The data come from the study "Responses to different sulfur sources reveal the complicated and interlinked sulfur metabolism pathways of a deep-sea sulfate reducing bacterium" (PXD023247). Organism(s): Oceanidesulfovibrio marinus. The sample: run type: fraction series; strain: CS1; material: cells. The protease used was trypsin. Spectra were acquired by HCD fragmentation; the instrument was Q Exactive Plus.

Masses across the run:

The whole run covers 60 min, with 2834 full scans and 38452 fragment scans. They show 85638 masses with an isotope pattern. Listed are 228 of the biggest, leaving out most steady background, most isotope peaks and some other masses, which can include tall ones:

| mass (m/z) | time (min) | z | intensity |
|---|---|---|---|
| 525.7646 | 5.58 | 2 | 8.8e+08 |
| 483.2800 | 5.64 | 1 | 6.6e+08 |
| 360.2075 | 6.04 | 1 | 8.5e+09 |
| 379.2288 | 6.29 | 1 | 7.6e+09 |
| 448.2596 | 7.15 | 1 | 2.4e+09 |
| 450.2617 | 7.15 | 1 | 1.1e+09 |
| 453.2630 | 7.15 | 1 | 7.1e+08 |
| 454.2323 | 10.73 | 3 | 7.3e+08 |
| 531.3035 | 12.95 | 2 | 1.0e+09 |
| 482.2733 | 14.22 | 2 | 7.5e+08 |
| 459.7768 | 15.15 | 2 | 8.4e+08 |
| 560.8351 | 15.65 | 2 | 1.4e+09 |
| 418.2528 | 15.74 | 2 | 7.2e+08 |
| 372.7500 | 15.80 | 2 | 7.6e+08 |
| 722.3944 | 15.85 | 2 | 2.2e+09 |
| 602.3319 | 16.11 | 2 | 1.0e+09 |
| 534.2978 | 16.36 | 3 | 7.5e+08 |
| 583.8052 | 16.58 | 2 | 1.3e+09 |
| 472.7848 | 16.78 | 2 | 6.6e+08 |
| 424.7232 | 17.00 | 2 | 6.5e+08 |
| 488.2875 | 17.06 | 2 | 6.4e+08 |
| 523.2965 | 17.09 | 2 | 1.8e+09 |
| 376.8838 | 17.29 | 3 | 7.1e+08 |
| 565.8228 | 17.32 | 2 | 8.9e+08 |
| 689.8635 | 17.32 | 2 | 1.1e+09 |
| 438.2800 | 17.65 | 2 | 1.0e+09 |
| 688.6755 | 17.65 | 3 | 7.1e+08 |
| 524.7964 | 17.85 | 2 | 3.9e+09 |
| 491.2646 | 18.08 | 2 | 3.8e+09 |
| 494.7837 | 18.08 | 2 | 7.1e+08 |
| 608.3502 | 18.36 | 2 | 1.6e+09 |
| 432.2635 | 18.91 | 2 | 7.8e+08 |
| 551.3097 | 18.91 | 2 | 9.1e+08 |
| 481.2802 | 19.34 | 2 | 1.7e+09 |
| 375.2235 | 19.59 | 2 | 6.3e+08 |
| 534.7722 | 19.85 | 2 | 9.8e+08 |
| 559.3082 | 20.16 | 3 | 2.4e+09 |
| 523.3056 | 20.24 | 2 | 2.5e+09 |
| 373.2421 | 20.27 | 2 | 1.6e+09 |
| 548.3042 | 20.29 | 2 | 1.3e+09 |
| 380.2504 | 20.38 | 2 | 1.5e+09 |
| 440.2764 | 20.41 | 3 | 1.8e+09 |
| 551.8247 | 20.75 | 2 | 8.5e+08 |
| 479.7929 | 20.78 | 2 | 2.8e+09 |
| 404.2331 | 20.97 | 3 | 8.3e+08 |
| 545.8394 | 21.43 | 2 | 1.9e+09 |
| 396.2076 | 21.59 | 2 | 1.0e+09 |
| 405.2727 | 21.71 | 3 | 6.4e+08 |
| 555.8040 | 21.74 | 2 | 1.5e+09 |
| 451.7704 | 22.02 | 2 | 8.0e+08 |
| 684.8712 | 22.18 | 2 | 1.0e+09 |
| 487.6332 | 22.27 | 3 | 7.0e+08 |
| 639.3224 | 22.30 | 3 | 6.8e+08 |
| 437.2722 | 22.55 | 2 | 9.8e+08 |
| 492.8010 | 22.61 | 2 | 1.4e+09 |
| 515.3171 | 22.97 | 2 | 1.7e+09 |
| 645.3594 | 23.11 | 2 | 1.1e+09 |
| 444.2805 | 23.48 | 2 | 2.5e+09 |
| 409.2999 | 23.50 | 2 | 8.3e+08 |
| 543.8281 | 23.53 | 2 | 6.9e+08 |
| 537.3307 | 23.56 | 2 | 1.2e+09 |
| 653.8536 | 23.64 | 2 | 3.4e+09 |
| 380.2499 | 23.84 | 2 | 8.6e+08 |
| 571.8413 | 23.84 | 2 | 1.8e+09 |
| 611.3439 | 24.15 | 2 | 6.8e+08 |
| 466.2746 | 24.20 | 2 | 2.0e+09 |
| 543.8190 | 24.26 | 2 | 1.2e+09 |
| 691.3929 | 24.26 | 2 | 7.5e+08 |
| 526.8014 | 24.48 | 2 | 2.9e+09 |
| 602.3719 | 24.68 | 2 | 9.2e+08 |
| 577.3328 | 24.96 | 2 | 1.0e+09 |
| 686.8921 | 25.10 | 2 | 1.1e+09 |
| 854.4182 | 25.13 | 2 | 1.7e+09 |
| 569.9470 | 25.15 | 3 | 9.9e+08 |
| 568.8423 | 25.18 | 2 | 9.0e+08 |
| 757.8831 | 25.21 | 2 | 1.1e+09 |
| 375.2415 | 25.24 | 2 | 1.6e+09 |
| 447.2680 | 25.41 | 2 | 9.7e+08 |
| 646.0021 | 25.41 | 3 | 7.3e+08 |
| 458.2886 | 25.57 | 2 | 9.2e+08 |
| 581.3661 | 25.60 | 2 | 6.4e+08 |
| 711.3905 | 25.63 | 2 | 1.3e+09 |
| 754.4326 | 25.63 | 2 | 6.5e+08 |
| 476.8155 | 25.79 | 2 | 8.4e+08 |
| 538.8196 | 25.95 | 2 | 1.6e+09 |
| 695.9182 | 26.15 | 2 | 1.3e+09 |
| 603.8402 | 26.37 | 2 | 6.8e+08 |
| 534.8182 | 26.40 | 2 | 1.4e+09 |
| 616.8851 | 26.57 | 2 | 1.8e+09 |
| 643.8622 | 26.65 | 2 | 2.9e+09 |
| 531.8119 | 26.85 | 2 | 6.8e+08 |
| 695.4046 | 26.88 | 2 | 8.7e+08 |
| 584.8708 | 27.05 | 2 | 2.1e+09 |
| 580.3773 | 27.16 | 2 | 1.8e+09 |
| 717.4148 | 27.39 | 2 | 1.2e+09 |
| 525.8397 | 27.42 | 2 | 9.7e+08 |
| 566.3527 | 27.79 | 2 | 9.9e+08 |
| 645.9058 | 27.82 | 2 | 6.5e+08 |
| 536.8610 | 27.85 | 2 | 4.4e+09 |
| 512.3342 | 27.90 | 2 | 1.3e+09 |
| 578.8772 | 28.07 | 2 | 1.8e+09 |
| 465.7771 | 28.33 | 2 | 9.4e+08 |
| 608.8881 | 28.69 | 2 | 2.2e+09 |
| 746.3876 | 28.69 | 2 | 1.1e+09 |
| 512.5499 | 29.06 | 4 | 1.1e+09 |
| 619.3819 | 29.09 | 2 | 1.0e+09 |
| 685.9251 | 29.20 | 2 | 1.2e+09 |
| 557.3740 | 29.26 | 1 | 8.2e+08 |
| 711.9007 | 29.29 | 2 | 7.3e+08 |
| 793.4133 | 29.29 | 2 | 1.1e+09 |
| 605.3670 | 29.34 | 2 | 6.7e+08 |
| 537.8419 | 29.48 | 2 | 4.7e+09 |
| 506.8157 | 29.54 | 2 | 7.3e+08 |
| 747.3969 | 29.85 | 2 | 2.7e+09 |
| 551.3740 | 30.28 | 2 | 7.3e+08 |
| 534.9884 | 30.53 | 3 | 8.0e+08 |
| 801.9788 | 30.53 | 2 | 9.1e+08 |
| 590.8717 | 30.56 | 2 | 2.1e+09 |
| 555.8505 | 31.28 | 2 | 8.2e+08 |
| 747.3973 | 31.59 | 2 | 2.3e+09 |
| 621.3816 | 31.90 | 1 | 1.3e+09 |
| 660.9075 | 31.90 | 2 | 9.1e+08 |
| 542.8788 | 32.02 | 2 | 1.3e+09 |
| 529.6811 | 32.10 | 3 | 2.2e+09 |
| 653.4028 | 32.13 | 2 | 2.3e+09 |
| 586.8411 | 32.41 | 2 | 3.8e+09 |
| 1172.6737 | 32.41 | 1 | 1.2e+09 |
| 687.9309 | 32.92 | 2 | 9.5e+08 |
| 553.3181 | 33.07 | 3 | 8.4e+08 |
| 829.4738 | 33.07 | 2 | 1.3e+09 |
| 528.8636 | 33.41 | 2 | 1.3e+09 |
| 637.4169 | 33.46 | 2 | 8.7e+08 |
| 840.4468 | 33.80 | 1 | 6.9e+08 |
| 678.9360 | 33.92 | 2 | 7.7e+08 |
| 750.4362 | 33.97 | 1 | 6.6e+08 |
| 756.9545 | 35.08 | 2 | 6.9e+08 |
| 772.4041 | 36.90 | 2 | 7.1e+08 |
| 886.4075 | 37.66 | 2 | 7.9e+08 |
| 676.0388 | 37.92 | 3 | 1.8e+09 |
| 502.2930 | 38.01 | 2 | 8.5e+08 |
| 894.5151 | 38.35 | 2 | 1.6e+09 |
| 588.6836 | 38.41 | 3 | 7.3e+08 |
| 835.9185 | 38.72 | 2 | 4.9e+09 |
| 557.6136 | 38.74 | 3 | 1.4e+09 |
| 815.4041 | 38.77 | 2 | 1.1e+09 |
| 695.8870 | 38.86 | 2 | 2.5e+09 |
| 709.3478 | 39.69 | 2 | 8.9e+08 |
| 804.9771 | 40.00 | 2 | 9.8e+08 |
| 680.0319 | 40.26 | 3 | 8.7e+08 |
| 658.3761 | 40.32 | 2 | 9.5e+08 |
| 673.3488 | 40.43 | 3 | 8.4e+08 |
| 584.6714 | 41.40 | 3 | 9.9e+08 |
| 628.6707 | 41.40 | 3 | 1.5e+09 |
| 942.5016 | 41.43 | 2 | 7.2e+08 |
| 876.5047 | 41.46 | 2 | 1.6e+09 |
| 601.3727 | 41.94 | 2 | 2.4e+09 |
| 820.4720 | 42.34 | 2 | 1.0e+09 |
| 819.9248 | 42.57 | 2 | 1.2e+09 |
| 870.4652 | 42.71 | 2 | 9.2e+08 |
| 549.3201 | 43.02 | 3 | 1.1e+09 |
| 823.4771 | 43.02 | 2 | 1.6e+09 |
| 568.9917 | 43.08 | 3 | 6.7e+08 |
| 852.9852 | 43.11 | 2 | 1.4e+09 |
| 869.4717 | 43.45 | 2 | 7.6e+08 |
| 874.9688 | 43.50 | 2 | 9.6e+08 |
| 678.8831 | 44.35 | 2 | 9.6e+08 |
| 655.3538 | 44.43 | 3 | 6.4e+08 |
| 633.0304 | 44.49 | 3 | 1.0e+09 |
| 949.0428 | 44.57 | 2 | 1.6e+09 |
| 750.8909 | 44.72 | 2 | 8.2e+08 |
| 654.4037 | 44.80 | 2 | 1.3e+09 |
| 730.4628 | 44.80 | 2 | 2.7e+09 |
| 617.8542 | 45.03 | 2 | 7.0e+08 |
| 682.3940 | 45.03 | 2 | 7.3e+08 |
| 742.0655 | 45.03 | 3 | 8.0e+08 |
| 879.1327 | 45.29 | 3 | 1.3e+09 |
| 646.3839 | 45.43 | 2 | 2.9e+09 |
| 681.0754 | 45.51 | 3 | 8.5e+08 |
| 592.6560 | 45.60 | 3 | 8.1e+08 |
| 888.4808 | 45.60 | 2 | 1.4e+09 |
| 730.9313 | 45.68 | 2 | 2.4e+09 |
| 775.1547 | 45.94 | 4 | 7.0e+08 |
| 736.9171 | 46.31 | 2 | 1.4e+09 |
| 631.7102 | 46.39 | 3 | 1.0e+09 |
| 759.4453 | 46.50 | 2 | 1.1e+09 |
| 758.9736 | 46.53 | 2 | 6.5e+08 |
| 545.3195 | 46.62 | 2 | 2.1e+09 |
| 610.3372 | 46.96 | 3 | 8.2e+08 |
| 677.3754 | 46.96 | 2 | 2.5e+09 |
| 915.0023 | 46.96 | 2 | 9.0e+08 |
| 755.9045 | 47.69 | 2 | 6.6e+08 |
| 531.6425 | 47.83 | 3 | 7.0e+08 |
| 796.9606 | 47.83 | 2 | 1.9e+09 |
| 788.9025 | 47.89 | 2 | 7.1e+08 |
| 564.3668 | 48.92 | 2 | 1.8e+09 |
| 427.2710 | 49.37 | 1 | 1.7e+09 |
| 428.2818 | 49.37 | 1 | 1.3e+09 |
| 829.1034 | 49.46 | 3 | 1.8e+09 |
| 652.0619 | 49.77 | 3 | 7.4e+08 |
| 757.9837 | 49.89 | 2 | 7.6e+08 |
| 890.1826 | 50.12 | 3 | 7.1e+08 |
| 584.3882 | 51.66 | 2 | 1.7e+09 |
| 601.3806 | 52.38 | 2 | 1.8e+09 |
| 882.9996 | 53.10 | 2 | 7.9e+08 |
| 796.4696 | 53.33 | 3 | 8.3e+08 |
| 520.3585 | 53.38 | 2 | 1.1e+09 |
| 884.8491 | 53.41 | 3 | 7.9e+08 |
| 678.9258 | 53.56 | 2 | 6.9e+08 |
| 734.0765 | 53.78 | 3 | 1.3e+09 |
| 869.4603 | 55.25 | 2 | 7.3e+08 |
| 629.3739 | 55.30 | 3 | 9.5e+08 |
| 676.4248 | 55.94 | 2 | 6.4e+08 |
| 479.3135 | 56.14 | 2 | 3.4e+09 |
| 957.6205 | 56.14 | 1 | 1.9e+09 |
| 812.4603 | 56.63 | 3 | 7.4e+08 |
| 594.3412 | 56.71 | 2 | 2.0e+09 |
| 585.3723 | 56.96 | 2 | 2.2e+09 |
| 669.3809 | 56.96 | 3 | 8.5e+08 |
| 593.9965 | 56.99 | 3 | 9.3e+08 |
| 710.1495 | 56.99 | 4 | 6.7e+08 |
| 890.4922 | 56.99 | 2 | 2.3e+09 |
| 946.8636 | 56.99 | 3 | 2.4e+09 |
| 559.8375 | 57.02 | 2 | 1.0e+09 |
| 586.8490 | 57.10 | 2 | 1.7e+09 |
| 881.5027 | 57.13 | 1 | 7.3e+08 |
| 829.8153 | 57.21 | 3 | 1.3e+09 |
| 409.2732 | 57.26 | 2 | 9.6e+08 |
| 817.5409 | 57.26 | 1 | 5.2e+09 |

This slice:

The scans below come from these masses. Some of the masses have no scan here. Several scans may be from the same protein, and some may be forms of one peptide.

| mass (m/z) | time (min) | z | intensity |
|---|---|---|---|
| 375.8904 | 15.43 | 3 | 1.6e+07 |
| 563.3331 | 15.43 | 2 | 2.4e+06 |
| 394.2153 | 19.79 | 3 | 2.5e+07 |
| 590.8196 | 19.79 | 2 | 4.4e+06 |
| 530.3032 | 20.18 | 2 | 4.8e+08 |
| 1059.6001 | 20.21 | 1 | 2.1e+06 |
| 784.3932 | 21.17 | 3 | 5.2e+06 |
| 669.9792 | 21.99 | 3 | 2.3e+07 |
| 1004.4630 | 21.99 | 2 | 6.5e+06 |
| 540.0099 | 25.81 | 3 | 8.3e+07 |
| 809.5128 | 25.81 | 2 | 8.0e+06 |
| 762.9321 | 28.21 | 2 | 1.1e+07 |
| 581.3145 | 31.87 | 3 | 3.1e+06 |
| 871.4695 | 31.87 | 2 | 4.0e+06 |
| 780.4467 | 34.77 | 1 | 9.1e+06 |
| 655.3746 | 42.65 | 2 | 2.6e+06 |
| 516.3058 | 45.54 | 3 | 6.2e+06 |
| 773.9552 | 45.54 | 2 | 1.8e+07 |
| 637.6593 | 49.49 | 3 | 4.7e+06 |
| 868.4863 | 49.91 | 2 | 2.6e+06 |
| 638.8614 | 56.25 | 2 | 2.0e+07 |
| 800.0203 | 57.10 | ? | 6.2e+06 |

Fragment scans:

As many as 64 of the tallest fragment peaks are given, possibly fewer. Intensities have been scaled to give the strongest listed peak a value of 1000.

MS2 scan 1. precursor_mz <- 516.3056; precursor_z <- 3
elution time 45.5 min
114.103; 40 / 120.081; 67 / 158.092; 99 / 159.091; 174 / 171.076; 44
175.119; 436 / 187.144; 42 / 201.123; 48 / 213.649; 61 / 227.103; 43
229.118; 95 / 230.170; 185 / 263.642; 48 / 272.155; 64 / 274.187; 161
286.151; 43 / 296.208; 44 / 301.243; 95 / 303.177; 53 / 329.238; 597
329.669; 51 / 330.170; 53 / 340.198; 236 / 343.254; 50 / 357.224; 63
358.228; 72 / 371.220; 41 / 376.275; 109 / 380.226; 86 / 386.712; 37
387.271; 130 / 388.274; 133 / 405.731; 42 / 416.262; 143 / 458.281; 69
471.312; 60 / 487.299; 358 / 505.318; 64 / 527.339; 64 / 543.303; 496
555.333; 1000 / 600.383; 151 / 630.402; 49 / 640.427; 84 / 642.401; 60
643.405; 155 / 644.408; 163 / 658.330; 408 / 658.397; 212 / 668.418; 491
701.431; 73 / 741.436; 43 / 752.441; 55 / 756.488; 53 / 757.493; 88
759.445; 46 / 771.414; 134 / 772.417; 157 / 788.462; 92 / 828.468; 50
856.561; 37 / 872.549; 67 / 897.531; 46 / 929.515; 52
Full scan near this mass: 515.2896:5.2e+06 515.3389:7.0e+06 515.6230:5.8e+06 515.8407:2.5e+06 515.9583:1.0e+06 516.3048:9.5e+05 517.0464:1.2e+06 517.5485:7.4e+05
What each peak is:
175.119  y1 +R
303.177  y2 +Q
416.262  y3 +L
487.299  y4 +A
600.383  y5 +L
701.431  y6 +T
788.462  y7 +S
343.254  b1 +[TMT6plex]-L
458.281  b2 +D
658.397  b4 +SL
759.445  b5 +T
158.092  y1-NH3
286.151  y2-NH3
741.436  b5-H2O
828.468  b6-H2O
929.515  b7-H2O
630.402  a4
230.170  whole tag
Top candidate: [TMT6plex]-LDSLTSTLALQR - near certain

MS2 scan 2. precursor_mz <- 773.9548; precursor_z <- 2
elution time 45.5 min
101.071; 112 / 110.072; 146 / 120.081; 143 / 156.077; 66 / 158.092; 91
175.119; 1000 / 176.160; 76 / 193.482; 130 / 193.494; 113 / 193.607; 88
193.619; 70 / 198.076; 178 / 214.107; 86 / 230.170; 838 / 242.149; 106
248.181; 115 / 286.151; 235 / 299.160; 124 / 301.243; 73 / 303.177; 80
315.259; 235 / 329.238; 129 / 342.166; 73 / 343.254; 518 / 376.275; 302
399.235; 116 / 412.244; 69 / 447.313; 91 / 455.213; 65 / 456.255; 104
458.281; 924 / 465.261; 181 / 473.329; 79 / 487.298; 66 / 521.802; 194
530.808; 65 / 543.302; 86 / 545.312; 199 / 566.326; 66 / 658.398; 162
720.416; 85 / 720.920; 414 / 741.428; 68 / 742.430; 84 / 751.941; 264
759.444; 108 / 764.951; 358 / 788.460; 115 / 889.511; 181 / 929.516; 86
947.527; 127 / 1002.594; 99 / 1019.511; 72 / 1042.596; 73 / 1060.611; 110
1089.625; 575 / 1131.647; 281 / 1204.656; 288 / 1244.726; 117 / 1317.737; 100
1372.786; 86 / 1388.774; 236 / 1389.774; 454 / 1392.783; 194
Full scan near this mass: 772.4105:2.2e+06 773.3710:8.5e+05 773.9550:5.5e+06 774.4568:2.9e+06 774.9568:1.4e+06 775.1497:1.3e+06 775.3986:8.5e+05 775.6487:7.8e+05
Same neutral mass as scan 1, at another charge and at about the same time. The peaks in common include scan 1's b1, b2, b4, b5, y1, y2, y4 and y7.
What each peak is:
175.119  y1 +R
303.177  y2 +Q
487.298  y4 +AL
788.460  y7 +STL
889.511  y8 +T
1002.594  y9 +L
1089.625  y10 +S
1204.656  y11 +D
343.254  b1 +[TMT6plex]-L
458.281  b2 +D
545.312  b3 +S
658.398  b4 +L
759.444  b5 +T
947.527  b7 +ST
1060.611  b8 +L
1131.647  b9 +A
1244.726  b10 +L
1372.786  b11 +Q
158.092  y1-NH3
286.151  y2-NH3
399.235  y3-NH3
741.428  b5-H2O
929.516  b7-H2O
1042.596  b8-H2O
315.259  a1
764.951  precursor-H2O++
242.149  LQ internal
101.071  imm. Q
230.170  whole tag
Top candidate: [TMT6plex]-LDSLTSTLALQR - near certain

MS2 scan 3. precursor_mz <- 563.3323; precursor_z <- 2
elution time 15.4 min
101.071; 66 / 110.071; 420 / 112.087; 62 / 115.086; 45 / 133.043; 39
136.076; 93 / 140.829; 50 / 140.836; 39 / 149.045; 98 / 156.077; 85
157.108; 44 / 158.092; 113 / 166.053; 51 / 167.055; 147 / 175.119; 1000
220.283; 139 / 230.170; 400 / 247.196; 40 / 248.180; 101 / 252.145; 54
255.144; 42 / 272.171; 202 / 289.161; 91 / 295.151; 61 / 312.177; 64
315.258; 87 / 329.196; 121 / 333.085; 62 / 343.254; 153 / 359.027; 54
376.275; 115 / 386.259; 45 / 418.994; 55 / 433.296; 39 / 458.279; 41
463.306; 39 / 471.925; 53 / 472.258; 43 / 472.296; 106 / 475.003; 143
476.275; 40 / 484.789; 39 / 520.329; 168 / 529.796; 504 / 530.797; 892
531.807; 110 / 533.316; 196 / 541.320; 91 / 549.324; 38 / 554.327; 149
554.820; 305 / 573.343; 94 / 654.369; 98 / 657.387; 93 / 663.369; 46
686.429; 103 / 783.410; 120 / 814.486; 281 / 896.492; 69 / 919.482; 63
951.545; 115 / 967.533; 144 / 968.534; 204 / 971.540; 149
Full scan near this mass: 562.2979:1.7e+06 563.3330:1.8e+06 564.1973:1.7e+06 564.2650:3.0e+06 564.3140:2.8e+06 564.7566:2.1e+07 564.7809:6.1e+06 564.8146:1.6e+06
What each peak is:
175.119  y1 +R
312.177  y2 +H
654.369  y5 +TIQ
783.410  y6 +E
343.254  b1 +[TMT6plex]-L
472.296  b2 +E
573.343  b3 +T
686.429  b4 +I
814.486  b5 +Q
951.545  b6 +H
476.275  b6++
157.108  y1-H2O
158.092  y1-NH3
295.151  y2-NH3
315.258  a1
554.327  precursor-H2O++
554.820  precursor-NH3++
101.071  imm. Q
110.071  imm. H
112.087  imm. R-NH3
230.170  whole tag
Top candidate: [TMT6plex]-LETIQHR - near certain

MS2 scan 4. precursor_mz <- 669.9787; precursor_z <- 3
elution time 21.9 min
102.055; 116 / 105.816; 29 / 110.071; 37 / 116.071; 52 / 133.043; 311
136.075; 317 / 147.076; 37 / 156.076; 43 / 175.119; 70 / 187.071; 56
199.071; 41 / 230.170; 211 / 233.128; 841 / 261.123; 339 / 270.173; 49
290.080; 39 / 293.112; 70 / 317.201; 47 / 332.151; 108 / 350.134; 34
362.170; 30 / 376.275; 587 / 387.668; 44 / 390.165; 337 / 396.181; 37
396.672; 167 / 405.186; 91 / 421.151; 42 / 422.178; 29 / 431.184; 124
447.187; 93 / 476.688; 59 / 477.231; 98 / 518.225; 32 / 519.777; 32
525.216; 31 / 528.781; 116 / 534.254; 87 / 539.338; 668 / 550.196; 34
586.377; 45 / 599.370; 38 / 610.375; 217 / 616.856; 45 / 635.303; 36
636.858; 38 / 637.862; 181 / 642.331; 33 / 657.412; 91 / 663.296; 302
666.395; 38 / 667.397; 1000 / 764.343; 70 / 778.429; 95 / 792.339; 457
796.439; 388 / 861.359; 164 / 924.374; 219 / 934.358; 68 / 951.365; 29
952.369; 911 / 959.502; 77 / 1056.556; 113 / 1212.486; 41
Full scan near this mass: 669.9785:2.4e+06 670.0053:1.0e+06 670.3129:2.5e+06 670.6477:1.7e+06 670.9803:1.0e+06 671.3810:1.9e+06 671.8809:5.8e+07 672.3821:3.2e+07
What each peak is:
376.275  y1 +K[TMT6plex]
539.338  y2 +Y
270.173  y2++
610.375  y3 +A
667.397  y4 +G
796.439  y5 +E
959.502  y6 +Y
1056.556  y7 +P
528.781  y7++
317.201  b1 +[TMT6plex]-S
477.231  b2 +C[Carbamidomethyl]
534.254  b3 +G
663.296  b4 +E
792.339  b5 +E
952.369  b6 +C[Carbamidomethyl]
1212.486  b8 +PY
778.429  y5-H2O
519.777  y7-H2O++
934.358  b6-H2O
635.303  a4
764.343  a5
924.374  a6
187.071  GE internal
233.128  PY-CO internal
261.123  PY internal
290.080  EC[Carbamidomethyl] internal
293.112  YE internal
350.134  YEG internal
390.165  PYE internal
421.151  C[Carbamidomethyl]PY internal
447.187  PYEG internal
518.225  PYEGA internal
550.196  EC[Carbamidomethyl]PY internal
102.055  imm. E
133.043  imm. C(cam)
136.075  imm. Y
230.170  whole tag
Top candidate: [TMT6plex]-SC[Carbamidomethyl]GEEC[Carbamidomethyl]PYEGAYK[TMT6plex] - near certain

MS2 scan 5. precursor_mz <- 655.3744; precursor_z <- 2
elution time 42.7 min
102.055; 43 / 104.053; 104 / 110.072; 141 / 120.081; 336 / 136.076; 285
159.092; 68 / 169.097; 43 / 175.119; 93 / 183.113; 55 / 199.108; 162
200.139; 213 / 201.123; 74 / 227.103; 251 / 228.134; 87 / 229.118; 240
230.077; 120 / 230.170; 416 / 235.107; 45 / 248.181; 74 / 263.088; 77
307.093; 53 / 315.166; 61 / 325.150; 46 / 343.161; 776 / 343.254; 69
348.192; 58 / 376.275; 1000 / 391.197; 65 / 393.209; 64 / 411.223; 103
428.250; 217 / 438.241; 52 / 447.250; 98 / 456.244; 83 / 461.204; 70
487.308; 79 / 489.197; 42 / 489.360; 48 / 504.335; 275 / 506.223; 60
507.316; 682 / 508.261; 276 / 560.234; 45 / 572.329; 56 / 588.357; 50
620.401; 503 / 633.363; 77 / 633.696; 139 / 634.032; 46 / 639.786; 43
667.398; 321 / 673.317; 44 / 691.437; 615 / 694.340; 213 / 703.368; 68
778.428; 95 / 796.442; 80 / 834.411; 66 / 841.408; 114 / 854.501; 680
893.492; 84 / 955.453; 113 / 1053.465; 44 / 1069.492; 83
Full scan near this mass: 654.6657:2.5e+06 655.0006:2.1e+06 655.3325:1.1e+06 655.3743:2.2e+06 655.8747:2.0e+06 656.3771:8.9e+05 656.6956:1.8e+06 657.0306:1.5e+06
What each peak is:
376.275  y1 +K[TMT6plex]
507.316  y2 +M
620.401  y3 +L
691.437  y4 +A
854.501  y5 +Y
229.118  b2 +LD
343.161  b3 +N
456.244  b4 +I
325.150  b3-H2O
673.317  b6-NH3
201.123  a2
315.166  a3
428.250  a4
200.139  NI-CO internal
228.134  NI internal
230.077  DN internal
235.107  YA internal
348.192  IYA internal
391.197  NIY internal
506.223  DNIY internal
104.053  imm. M
136.076  imm. Y
230.170  whole tag
Top candidate: LDNIYALMK[TMT6plex] - near certain

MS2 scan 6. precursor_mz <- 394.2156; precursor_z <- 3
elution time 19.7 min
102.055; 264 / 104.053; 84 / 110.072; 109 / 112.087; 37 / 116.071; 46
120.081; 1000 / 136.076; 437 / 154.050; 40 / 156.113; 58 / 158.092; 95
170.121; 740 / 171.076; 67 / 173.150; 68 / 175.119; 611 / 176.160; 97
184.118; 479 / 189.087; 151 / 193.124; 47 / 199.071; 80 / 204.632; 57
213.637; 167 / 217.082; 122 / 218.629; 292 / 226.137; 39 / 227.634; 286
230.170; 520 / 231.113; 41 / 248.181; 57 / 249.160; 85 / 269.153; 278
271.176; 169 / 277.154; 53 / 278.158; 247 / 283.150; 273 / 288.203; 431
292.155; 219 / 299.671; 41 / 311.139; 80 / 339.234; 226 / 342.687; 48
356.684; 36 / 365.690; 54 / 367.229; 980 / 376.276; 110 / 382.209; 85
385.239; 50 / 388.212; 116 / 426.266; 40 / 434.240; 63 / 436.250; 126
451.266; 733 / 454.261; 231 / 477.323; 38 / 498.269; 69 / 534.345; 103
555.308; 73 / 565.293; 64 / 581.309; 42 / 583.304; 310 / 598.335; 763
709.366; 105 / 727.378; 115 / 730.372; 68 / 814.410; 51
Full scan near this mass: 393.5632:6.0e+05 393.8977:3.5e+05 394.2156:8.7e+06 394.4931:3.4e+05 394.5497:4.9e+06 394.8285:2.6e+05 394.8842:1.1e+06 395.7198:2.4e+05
What each peak is:
175.119  y1 +R
288.203  y2 +L
451.266  y3 +Y
226.137  y3++
598.335  y4 +F
299.671  y4++
727.378  y5 +E
814.410  y6 +S
367.229  b1 +[TMT6plex]-H
184.118  b1++
454.261  b2 +S
227.634  b2++
583.304  b3 +E
292.155  b3++
730.372  b4 +F
365.690  b4++
158.092  y1-NH3
271.176  y2-NH3
434.240  y3-NH3
581.309  y4-NH3
709.366  y5-H2O
436.250  b2-H2O
218.629  b2-H2O++
565.293  b3-H2O
283.150  b3-H2O++
356.684  b4-H2O++
339.234  a1
426.266  a2
555.308  a3
388.212  precursor-H2O+++
189.087  SE-CO internal
199.071  SE-H2O internal
217.082  SE internal
249.160  YL-CO internal
277.154  YL internal
311.139  FY internal
102.055  imm. E
110.072  imm. H
112.087  imm. R-NH3
120.081  imm. F
136.076  imm. Y
230.170  whole tag
Top candidate: [TMT6plex]-HSEFYLR - near certain

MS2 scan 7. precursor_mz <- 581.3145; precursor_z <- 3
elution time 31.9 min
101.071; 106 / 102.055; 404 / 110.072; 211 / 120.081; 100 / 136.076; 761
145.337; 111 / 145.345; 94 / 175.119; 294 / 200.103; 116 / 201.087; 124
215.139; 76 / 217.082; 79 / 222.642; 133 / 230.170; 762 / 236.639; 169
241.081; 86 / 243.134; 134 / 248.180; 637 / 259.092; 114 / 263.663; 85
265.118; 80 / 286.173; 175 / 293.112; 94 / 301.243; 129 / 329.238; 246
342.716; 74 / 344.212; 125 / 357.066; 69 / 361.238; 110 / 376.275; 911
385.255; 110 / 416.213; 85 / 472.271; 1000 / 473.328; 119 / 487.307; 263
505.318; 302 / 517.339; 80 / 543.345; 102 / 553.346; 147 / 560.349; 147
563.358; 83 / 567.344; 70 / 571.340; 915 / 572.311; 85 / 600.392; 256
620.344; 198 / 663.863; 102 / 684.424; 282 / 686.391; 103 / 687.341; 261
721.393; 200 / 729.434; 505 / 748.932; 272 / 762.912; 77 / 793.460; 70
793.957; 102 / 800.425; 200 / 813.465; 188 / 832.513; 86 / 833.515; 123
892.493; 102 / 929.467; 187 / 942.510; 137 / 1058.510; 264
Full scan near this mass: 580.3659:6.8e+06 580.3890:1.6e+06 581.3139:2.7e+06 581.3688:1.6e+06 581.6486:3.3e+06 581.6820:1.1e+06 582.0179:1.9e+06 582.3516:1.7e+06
What each peak is:
416.213  y4
572.311  y5 +R
687.341  y6 +D
800.425  y7 +L
929.467  y8 +E
1058.510  y9 +E
344.212  b1 +[TMT6plex]-N
472.271  b2 +Q
571.340  b3 +V
684.424  b4 +I
813.465  b5 +E
942.510  b6 +E
663.863  b9++ +LDR
762.912  b11++ +PT
200.103  y2-H2O
201.087  y2-NH3
543.345  a3
101.071  imm. Q
102.055  imm. E
230.170  whole tag
Top candidate: [TMT6plex]-NQVIEELDRPTQA - near certain

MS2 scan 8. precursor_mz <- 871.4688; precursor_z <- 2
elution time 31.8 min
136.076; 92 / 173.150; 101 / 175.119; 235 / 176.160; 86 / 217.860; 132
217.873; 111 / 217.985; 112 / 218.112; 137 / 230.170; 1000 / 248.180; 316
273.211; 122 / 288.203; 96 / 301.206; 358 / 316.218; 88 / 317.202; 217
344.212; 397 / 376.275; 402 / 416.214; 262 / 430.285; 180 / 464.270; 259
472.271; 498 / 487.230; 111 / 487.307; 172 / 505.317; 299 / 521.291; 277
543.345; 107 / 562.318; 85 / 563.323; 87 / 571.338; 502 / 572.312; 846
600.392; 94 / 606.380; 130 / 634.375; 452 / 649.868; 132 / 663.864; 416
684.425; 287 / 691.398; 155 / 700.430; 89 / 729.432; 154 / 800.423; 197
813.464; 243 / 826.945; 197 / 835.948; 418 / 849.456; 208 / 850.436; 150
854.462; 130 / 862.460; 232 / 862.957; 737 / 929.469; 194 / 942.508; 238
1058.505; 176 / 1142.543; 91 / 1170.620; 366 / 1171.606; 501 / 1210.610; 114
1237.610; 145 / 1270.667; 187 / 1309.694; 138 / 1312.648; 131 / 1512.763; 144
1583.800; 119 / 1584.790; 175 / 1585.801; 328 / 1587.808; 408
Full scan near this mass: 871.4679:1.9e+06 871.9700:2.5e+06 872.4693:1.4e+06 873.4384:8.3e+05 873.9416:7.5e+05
Same neutral mass as scan 7, at another charge and at about the same time. The peaks in common include that scan's b5, b6, b9++, y4, y5, y7, y8 and y9.
What each peak is:
218.112  y2 +QA
416.214  y4 +PT
572.312  y5 +R
800.423  y7 +LD
929.469  y8 +E
1058.505  y9 +E
1171.606  y10 +I
1270.667  y11 +V
344.212  b1 +[TMT6plex]-N
472.271  b2 +Q
571.338  b3 +V
684.425  b4 +I
813.464  b5 +E
942.508  b6 +E
1170.620  b8 +LD
663.864  b9++ +R
826.945  b12++ +PTQ
1309.694  b9-NH3
316.218  a1
543.345  a3
862.460  precursor-H2O++
862.957  precursor-NH3++
230.170  whole tag
Top candidate: [TMT6plex]-NQVIEELDRPTQA - near certain

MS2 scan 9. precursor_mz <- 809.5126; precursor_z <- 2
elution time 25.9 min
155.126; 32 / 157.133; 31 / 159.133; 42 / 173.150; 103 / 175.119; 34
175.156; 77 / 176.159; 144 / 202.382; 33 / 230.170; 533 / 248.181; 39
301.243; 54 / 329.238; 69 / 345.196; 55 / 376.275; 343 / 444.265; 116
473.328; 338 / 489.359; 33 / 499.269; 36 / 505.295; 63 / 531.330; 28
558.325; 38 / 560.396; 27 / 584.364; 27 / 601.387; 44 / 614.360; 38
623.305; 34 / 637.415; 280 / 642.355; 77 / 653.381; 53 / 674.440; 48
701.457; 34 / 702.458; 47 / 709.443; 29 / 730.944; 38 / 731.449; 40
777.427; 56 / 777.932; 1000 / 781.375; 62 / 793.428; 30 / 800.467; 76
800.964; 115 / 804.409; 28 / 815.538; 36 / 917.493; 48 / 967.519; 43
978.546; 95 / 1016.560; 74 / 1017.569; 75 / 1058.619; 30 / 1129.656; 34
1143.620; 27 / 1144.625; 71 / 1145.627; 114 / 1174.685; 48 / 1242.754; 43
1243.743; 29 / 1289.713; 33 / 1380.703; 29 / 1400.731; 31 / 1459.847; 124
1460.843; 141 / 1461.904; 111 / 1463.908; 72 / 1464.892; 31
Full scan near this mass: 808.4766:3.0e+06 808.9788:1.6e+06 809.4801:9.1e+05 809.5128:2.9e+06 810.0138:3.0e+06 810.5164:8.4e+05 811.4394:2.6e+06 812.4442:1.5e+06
What each peak is:
376.275  y1 +K[TMT6plex]
489.359  y2 +I
560.396  y3 +A
674.440  y4 +N
637.415  y7++ +K[TMT6plex]IE
345.196  b1 +[TMT6plex]-D
702.458  b2 +K[TMT6plex]
815.538  b3 +I
1058.619  b5 +EN
1129.656  b6 +A
1242.754  b7 +I
230.170  whole tag
Top candidate: [TMT6plex]-DK[TMT6plex]IENAIK[TMT6plex] - near certain

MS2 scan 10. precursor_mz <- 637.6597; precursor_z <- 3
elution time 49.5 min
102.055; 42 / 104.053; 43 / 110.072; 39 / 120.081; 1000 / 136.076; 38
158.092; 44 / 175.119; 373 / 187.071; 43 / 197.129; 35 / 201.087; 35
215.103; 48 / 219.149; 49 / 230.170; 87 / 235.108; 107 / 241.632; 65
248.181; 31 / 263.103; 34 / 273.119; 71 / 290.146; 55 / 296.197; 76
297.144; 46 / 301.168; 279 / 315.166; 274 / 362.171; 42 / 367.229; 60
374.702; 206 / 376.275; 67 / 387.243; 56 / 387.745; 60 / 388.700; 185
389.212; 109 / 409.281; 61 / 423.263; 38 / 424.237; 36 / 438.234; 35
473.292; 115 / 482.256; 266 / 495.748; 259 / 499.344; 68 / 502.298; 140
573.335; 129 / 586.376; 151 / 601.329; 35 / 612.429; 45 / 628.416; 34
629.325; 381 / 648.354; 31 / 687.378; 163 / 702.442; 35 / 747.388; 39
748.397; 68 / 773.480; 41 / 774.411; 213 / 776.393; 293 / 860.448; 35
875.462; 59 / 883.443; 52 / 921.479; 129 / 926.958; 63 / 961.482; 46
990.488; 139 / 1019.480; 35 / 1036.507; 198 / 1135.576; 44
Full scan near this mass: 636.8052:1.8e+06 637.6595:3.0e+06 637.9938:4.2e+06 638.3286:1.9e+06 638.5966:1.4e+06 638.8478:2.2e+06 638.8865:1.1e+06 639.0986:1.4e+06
What each peak is:
175.119  y1 +R
290.146  y2 +D
389.212  y3 +V
502.298  y4 +L
573.335  y5 +A
687.378  y6 +N
774.411  y7 +S
921.479  y8 +F
1036.507  y9 +D
1135.576  y10 +V
367.229  b1 +[TMT6plex]-H
482.256  b2 +D
241.632  b2++
629.325  b3 +F
315.166  b3++
776.393  b4 +F
388.700  b4++
875.462  b5 +V
438.234  b5++
990.488  b6 +D
495.748  b6++
158.092  y1-NH3
273.119  y2-NH3
1019.480  y9-NH3
601.329  a3
748.397  a4
215.103  VD internal
235.108  FS internal
263.103  DF internal
362.171  FVD internal
110.072  imm. H
120.081  imm. F
230.170  whole tag
Top candidate: [TMT6plex]-HDFFVDFSNALVDR - near certain

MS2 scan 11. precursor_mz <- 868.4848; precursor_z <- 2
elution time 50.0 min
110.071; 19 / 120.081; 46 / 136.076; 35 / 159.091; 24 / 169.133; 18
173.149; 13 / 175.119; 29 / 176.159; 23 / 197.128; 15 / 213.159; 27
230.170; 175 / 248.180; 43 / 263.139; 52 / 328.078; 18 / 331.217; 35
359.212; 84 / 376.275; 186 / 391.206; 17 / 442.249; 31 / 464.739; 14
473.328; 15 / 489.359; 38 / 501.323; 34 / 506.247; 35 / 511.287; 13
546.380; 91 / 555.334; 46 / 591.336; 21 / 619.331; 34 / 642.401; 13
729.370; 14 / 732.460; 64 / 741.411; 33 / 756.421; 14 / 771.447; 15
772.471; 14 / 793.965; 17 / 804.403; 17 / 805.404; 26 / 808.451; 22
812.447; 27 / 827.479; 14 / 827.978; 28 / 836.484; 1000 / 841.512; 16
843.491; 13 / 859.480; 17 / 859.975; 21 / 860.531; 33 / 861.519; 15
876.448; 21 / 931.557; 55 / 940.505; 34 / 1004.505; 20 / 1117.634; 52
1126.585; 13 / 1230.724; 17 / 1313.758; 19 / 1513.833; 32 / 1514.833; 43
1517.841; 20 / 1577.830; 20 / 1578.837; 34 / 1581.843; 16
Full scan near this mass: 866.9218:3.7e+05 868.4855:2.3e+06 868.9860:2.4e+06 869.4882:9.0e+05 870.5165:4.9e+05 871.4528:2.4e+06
What each peak is:
376.275  y1 +K[TMT6plex]
489.359  y2 +L
546.380  y3 +G
732.460  y4 +W
931.557  y6 +AQ
1117.634  y7 +W
1230.724  y8 +I
359.212  b1 +[TMT6plex]-E
506.247  b2 +M[Oxidation]
619.331  b3 +I
805.404  b4 +W
876.448  b5 +A
1004.505  b6 +Q
843.491  y5-NH3
1313.758  y9-CH4SO
442.249  b2-CH4SO
555.334  b3-CH4SO
741.411  b4-CH4SO
812.447  b5-CH4SO
940.505  b6-CH4SO
1126.585  b7-CH4SO
331.217  a1
591.336  a3
836.484  precursor-CH4SO++
859.480  precursor-H2O++
859.975  precursor-NH3++
159.091  imm. W
230.170  whole tag
Top candidate: [TMT6plex]-EM[Oxidation]IWAQWGLK[TMT6plex] - near certain

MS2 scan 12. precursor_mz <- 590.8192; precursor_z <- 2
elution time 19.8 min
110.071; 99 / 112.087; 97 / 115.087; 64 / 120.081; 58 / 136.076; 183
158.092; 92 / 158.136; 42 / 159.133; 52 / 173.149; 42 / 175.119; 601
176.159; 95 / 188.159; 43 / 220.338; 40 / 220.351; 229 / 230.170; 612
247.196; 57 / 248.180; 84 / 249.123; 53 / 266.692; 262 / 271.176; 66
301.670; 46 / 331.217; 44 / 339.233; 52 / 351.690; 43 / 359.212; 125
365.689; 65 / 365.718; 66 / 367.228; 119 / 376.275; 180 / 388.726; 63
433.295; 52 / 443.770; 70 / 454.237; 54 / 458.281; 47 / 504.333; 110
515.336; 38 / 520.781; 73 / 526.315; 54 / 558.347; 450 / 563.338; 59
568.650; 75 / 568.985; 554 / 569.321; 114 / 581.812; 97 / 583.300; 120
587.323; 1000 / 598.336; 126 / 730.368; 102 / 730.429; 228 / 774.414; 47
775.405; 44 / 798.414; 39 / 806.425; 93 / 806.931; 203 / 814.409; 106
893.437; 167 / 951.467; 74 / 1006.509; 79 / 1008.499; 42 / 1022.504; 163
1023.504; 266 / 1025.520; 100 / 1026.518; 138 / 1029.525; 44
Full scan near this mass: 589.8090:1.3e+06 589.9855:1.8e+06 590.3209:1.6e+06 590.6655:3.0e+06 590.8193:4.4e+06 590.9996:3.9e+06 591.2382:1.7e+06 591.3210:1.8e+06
The same neutral mass as scan 6, at another charge and at about the same time. Recurring here: that scan's b1, b3, b4, b4++, y1, y4 and y6.
What each peak is:
175.119  y1 +R
598.336  y4 +FYL
814.409  y6 +SE
367.228  b1 +[TMT6plex]-H
583.300  b3 +SE
730.368  b4 +F
365.689  b4++
893.437  b5 +Y
1006.509  b6 +L
158.092  y1-NH3
271.176  y2-NH3
339.233  a1
581.812  precursor-H2O++
110.071  imm. H
112.087  imm. R-NH3
120.081  imm. F
136.076  imm. Y
230.170  whole tag
Top candidate: [TMT6plex]-HSEFYLR - very likely

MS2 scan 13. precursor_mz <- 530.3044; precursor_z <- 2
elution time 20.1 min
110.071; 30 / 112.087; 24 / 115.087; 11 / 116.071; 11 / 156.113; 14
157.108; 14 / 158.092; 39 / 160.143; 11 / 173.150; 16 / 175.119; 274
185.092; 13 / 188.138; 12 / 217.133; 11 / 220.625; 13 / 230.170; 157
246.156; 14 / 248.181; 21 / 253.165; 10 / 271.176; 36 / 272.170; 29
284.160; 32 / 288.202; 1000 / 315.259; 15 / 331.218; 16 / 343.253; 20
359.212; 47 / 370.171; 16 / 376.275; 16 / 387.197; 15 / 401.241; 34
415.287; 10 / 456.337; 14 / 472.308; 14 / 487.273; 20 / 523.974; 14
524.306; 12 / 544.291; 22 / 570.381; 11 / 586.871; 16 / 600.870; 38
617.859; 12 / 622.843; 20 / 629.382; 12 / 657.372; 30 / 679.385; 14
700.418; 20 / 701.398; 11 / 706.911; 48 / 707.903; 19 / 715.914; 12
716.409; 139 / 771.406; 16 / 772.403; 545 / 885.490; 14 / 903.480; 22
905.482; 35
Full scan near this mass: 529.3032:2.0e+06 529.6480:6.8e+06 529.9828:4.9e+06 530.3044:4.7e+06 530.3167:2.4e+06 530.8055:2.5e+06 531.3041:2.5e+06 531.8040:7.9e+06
What each peak is:
175.119  y1 +R
288.202  y2 +I
701.398  y6
359.212  b1 +[TMT6plex]-E
487.273  b2 +Q
544.291  b3 +G
657.372  b4 +L
772.403  b5 +D
885.490  b6 +I
157.108  y1-H2O
158.092  y1-NH3
271.176  y2-NH3
331.218  a1
629.382  a4
112.087  imm. R-NH3
230.170  whole tag
Top candidate: [TMT6plex]-EQGLDIR - very likely

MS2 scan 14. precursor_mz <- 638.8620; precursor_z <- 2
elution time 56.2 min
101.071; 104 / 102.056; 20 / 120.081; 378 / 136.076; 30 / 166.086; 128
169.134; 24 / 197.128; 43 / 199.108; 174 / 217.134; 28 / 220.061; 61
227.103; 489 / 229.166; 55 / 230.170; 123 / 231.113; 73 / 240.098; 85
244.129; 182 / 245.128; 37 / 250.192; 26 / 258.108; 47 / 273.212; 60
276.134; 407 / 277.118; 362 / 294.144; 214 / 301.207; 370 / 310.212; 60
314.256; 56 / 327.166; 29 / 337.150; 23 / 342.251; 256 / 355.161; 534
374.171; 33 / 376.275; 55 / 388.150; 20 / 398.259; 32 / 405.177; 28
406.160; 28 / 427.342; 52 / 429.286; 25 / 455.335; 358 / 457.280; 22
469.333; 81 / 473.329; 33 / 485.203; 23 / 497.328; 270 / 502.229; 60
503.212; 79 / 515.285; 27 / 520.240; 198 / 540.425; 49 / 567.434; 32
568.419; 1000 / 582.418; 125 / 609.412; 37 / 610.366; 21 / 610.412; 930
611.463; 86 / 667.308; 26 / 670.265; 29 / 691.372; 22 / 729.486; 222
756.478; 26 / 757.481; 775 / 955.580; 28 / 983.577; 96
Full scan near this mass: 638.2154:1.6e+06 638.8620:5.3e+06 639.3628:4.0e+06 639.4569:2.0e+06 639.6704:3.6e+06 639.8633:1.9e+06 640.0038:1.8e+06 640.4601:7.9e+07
What each peak is:
166.086  y1 +F
294.144  y2 +Q
520.240  y4 +PE
667.308  y5 +F
301.207  b1 +[TMT6plex]-A
398.259  b2 +P
497.328  b3 +V
610.412  b4 +L
757.481  b5 +F
983.577  b7 +PE
276.134  y2-H2O
277.118  y2-NH3
405.177  y3-H2O
406.160  y3-NH3
502.229  y4-H2O
503.212  y4-NH3
273.212  a1
469.333  a3
582.418  a4
729.486  a5
955.580  a7
169.134  PV-CO internal
197.128  PV internal
199.108  PE-CO internal
217.134  FP-CO internal
227.103  PE internal
240.098  EQ-H2O internal
245.128  FP internal
258.108  EQ internal
310.212  PVL internal
337.150  PEQ-H2O internal
355.161  PEQ internal
374.171  FPE internal
457.280  PVLF internal
101.071  imm. Q
102.056  imm. E
120.081  imm. F
230.170  whole tag
Top candidate: [TMT6plex]-APVLFPEQF - near certain

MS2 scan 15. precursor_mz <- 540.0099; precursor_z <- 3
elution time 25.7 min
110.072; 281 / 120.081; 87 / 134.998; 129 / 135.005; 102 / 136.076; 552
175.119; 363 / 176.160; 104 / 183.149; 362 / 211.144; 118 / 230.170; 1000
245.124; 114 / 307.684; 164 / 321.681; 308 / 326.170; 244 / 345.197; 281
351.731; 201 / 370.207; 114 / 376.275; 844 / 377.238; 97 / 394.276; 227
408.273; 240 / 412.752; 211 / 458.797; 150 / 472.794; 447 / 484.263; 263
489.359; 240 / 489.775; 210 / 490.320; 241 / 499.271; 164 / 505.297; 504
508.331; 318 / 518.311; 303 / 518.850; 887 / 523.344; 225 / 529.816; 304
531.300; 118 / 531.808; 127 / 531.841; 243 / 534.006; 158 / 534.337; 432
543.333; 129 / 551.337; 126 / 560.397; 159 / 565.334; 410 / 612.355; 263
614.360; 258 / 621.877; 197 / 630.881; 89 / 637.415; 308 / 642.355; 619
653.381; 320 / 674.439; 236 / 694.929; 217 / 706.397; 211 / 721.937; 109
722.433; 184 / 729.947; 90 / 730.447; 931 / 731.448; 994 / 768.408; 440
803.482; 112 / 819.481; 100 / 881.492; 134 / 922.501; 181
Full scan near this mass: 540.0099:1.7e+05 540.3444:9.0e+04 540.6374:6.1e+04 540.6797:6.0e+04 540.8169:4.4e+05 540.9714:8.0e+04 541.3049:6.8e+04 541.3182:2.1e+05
Same neutral mass as scan 9, in a different charge state and at about the same time. The peaks in common include that scan's b1, y1, y2, y3, y4 and y7++.
What each peak is:
376.275  y1 +K[TMT6plex]
489.359  y2 +I
560.397  y3 +A
674.439  y4 +N
803.482  y5 +E
637.415  y7++ +K[TMT6plex]I
345.197  b1 +[TMT6plex]-D
351.731  b2++ +K[TMT6plex]
408.273  b3++ +I
472.794  b4++ +E
529.816  b5++ +N
565.334  b6++ +A
621.877  b7++ +I
534.006  precursor-H2O+++
534.337  precursor-NH3+++
230.170  whole tag
Top candidate: [TMT6plex]-DK[TMT6plex]IENAIK[TMT6plex] - near certain

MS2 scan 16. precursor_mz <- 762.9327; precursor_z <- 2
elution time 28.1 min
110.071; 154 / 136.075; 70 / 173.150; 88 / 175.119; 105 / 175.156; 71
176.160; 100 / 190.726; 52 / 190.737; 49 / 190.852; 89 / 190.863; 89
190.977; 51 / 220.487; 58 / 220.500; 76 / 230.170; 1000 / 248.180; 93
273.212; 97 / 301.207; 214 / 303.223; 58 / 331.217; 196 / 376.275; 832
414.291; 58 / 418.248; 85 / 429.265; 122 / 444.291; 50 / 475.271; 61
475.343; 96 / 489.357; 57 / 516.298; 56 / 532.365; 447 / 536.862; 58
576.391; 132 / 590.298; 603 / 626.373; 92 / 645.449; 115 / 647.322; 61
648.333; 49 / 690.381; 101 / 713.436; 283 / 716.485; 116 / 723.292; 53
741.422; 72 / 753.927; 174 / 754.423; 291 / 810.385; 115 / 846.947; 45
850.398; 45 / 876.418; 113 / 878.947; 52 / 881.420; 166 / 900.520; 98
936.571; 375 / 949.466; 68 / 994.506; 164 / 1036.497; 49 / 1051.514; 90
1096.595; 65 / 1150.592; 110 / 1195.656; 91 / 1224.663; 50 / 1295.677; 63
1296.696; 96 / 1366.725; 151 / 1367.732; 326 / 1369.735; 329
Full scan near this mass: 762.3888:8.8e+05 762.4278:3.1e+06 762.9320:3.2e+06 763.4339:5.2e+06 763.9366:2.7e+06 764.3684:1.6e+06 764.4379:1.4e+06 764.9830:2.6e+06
What each peak is:
376.275  y1 +K[TMT6plex]
489.357  y2 +I
576.391  y3 +S
301.207  b1 +[TMT6plex]-A
429.265  b2 +Q
516.298  b3 +S
273.212  a1
230.170  whole tag
Top candidate: [TMT6plex]-AQSMDSVSIK[TMT6plex] via the M+1 peak - near certain

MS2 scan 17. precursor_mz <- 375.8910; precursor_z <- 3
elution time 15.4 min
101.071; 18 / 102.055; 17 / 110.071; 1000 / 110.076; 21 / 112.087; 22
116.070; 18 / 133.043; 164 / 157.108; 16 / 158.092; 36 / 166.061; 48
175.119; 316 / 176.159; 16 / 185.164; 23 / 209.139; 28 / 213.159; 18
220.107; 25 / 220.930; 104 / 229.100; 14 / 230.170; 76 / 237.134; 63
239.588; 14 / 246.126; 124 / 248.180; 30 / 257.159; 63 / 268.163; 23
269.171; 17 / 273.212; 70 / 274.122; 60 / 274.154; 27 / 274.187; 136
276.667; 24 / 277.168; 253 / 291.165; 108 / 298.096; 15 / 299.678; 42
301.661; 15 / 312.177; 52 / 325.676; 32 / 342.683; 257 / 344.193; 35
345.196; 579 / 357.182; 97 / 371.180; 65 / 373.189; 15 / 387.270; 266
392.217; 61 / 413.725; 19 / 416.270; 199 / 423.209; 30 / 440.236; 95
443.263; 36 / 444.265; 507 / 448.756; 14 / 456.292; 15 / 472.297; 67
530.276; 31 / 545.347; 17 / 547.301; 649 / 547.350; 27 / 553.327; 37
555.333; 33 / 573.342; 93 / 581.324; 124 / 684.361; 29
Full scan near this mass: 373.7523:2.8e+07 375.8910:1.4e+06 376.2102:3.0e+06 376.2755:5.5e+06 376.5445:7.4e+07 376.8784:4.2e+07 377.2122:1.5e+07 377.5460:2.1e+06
Same neutral mass as scan 3, at another charge and at about the same time. Recurring here: that scan's b2, b3, y1 and y2.
What each peak is:
175.119  y1 +R
312.177  y2 +H
440.236  y3 +Q
553.327  y4 +I
277.168  y4++
472.297  b2 +[TMT6plex]-LE
573.342  b3 +T
157.108  y1-H2O
158.092  y1-NH3
423.209  y3-NH3
555.333  b3-H2O
545.347  a3
101.071  imm. Q
102.055  imm. E
110.071  imm. H
112.087  imm. R-NH3
230.170  whole tag
Top candidate: [TMT6plex]-LETIQHR - near certain
Another precursor seems to contribute: [TMT6plex]-DVHC[Carbamidomethyl]IVR, 3+, precursor 376.54. Ions: y2 274.187, y3 387.270, b2 444.265, y4 547.301, b3 581.324, y5 684.361

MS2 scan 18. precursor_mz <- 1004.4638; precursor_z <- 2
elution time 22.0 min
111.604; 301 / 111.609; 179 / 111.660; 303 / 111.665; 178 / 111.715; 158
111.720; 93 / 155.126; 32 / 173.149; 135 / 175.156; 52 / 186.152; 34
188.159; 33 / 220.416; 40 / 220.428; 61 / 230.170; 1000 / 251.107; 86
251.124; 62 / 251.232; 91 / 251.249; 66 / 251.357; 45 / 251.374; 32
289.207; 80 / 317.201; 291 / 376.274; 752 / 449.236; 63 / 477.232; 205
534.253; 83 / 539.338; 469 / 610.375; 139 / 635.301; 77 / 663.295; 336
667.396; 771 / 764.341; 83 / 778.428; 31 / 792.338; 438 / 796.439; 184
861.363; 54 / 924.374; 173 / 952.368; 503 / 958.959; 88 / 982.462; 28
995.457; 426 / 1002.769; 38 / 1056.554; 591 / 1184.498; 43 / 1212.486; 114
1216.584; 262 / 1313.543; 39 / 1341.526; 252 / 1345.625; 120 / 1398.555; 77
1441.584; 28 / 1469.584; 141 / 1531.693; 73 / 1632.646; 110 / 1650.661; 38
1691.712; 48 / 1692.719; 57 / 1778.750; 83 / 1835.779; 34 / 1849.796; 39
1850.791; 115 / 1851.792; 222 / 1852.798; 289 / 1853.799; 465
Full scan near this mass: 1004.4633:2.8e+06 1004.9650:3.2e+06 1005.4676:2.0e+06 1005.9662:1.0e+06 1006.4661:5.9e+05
Same neutral mass as scan 4, in a different charge state and at about the same time. Shared peaks include scan 4's b6, b8, y1, y2, y3, y4, y5 and y7.
What each peak is:
376.274  y1 +K[TMT6plex]
539.338  y2 +Y
610.375  y3 +A
667.396  y4 +G
796.439  y5 +E
1056.554  y7 +PY
1216.584  y8 +C[Carbamidomethyl]
1345.625  y9 +E
1531.693  y11 +GE
1691.712  y12 +C[Carbamidomethyl]
317.201  b1 +[TMT6plex]-S
477.232  b2 +C[Carbamidomethyl]
534.253  b3 +G
663.295  b4 +E
792.338  b5 +E
952.368  b6 +C[Carbamidomethyl]
1212.486  b8 +PY
1341.526  b9 +E
1398.555  b10 +G
1469.584  b11 +A
1632.646  b12 +Y
778.428  y5-H2O
289.207  a1
449.236  a2
635.301  a4
764.341  a5
924.374  a6
1441.584  a11
995.457  precursor-H2O++
230.170  whole tag
1692.719  y12 isotope
Top candidate: [TMT6plex]-SC[Carbamidomethyl]GEEC[Carbamidomethyl]PYEGAYK[TMT6plex] - near certain

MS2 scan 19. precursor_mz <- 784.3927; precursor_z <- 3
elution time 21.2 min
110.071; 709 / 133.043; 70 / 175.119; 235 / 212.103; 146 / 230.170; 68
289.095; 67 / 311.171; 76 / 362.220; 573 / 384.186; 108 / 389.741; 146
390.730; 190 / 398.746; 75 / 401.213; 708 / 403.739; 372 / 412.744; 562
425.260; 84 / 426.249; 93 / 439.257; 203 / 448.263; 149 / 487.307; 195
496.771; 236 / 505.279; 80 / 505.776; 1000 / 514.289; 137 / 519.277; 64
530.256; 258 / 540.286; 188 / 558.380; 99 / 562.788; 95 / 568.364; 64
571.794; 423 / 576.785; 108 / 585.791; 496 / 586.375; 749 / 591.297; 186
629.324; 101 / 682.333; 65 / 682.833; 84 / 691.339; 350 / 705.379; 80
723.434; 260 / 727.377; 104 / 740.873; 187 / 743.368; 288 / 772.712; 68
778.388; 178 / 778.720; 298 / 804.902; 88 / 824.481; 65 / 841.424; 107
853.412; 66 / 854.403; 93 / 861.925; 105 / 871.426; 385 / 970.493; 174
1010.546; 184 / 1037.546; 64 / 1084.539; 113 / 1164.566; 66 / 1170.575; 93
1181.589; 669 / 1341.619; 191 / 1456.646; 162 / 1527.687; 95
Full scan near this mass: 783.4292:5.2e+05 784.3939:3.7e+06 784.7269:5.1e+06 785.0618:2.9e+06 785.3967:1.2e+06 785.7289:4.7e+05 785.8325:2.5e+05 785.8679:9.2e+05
What each peak is:
175.119  y1 +R
401.213  y3 +PE
530.256  y4 +E
629.324  y5 +V
743.368  y6 +N
871.426  y7 +Q
970.493  y8 +V
1084.539  y9 +N
1181.589  y10 +P
591.297  y10++
1341.619  y11 +C[Carbamidomethyl]
1456.646  y12 +D
1527.687  y13 +A
487.307  b3 +[TMT6plex]-GVT
586.375  b4 +V
723.434  b5 +H
362.220  b5++
824.481  b6 +T
412.744  b6++
448.263  b7++ +A
1010.546  b8 +D
505.776  b8++
1170.575  b9 +C[Carbamidomethyl]
585.791  b9++
691.339  b11++ +PN
740.873  b12++ +V
804.902  b13++ +Q
861.925  b14++ +N
384.186  y3-NH3
853.412  y7-H2O
854.403  y7-NH3
1164.566  y10-NH3
568.364  b4-H2O
403.739  b6-H2O++
439.257  b7-H2O++
496.771  b8-H2O++
576.785  b9-H2O++
682.333  b11-H2O++
558.380  a4
778.388  precursor-H2O+++
778.720  precursor-NH3+++
212.103  PN internal
311.171  PNV internal
110.071  imm. H
133.043  imm. C(cam)
230.170  whole tag
682.833  b11-H2O++ isotope
Top candidate: [TMT6plex]-GVTVHTADC[Carbamidomethyl]PNVQNVEPER - near certain

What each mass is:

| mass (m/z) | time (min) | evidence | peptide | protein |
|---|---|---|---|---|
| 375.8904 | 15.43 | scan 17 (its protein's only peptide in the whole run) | [TMT6plex]-LETIQHR | aroK (rests on one peptide) |
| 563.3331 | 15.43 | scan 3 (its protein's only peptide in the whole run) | [TMT6plex]-LETIQHR | aroK (rests on one peptide) |
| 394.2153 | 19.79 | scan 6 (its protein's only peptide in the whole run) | [TMT6plex]-HSEFYLR | Cytochrome ubiquinol oxidase subunit I (A0ABX6NFY9) (rests on one peptide) |
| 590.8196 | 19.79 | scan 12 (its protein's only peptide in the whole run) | [TMT6plex]-HSEFYLR | Cytochrome ubiquinol oxidase subunit I (A0ABX6NFY9) (rests on one peptide) |
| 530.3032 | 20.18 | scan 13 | [TMT6plex]-EQGLDIR | Hydrogenase iron-sulfur subunit (A0A6P1ZGL7) |
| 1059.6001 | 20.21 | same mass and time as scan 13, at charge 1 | [TMT6plex]-EQGLDIR | Hydrogenase iron-sulfur subunit (A0A6P1ZGL7) |
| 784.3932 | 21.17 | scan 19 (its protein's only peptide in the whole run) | [TMT6plex]-GVTVHTADC[Carbamidomethyl]PNVQNVEPER | Bifunctional (P)ppGpp synthetase/guanosine-3',5'-bis(Diphosphate) 3'-pyrophosphohydrolase (A0A6P1ZEZ1) (rests on one peptide) |
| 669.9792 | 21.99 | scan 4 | [TMT6plex]-SC[Carbamidomethyl]GEEC[Carbamidomethyl]PYEGAYK[TMT6plex] | Hydrogenase iron-sulfur subunit (A0A6P1ZGL7) |
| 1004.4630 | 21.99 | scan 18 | [TMT6plex]-SC[Carbamidomethyl]GEEC[Carbamidomethyl]PYEGAYK[TMT6plex] | Hydrogenase iron-sulfur subunit (A0A6P1ZGL7) |
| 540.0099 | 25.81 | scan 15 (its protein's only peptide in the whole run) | [TMT6plex]-DK[TMT6plex]IENAIK[TMT6plex] | Probable transcriptional regulatory protein DQK91_09010 (A0A6P1ZJ55) (rests on one peptide) |
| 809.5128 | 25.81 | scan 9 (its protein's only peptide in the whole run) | [TMT6plex]-DK[TMT6plex]IENAIK[TMT6plex] | Probable transcriptional regulatory protein DQK91_09010 (A0A6P1ZJ55) (rests on one peptide) |
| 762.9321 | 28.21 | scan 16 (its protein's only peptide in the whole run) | [TMT6plex]-AQSMDSVSIK[TMT6plex] via the M+1 peak | Bifunctional (P)ppGpp synthetase/guanosine-3',5'-bis(Diphosphate) 3'-pyrophosphohydrolase (A0A6P1ZEZ1) (rests on one peptide) |
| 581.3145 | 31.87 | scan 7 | [TMT6plex]-NQVIEELDRPTQA | Hydrogenase iron-sulfur subunit (A0A6P1ZGL7) |
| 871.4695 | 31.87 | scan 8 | [TMT6plex]-NQVIEELDRPTQA | Hydrogenase iron-sulfur subunit (A0A6P1ZGL7) |
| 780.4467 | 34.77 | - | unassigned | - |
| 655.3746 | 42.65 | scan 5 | LDNIYALMK[TMT6plex] | Hydrogenase iron-sulfur subunit (A0A6P1ZGL7) |
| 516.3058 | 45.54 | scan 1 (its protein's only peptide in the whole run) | [TMT6plex]-LDSLTSTLALQR | DUF4296 domain-containing protein (A0ABX6NGY6) (rests on one peptide) |
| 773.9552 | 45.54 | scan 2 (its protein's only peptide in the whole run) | [TMT6plex]-LDSLTSTLALQR | DUF4296 domain-containing protein (A0ABX6NGY6) (rests on one peptide) |
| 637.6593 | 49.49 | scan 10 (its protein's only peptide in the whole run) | [TMT6plex]-HDFFVDFSNALVDR | SGNH/GDSL hydrolase family protein (A0A6P1ZFD4) (rests on one peptide) |
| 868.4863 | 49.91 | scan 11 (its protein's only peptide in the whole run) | [TMT6plex]-EM[Oxidation]IWAQWGLK[TMT6plex] | Heterodisulfide reductase subunit E (A0A6P1ZQN0) (rests on one peptide) |
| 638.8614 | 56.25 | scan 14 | [TMT6plex]-APVLFPEQF | Hydrogenase iron-sulfur subunit (A0A6P1ZGL7) |
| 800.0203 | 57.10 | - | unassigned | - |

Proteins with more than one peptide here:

- Scans 4, 5, 7, 8, 13, 14 and 18: 5 peptides of Hydrogenase iron-sulfur subunit (DQK91_16365, A0A6P1ZGL7). These scans cover residues 46-54, 70-82, 88-103 and 126-138 of its 138 residues.
- Scans 16 and 19: 2 peptides of Bifunctional (P)ppGpp synthetase/guanosine-3',5'-bis(Diphosphate) 3'-pyrophosphohydrolase (DQK91_13340, A0A6P1ZEZ1). These scans cover residues 578-587 and 617-635 of its 737 residues.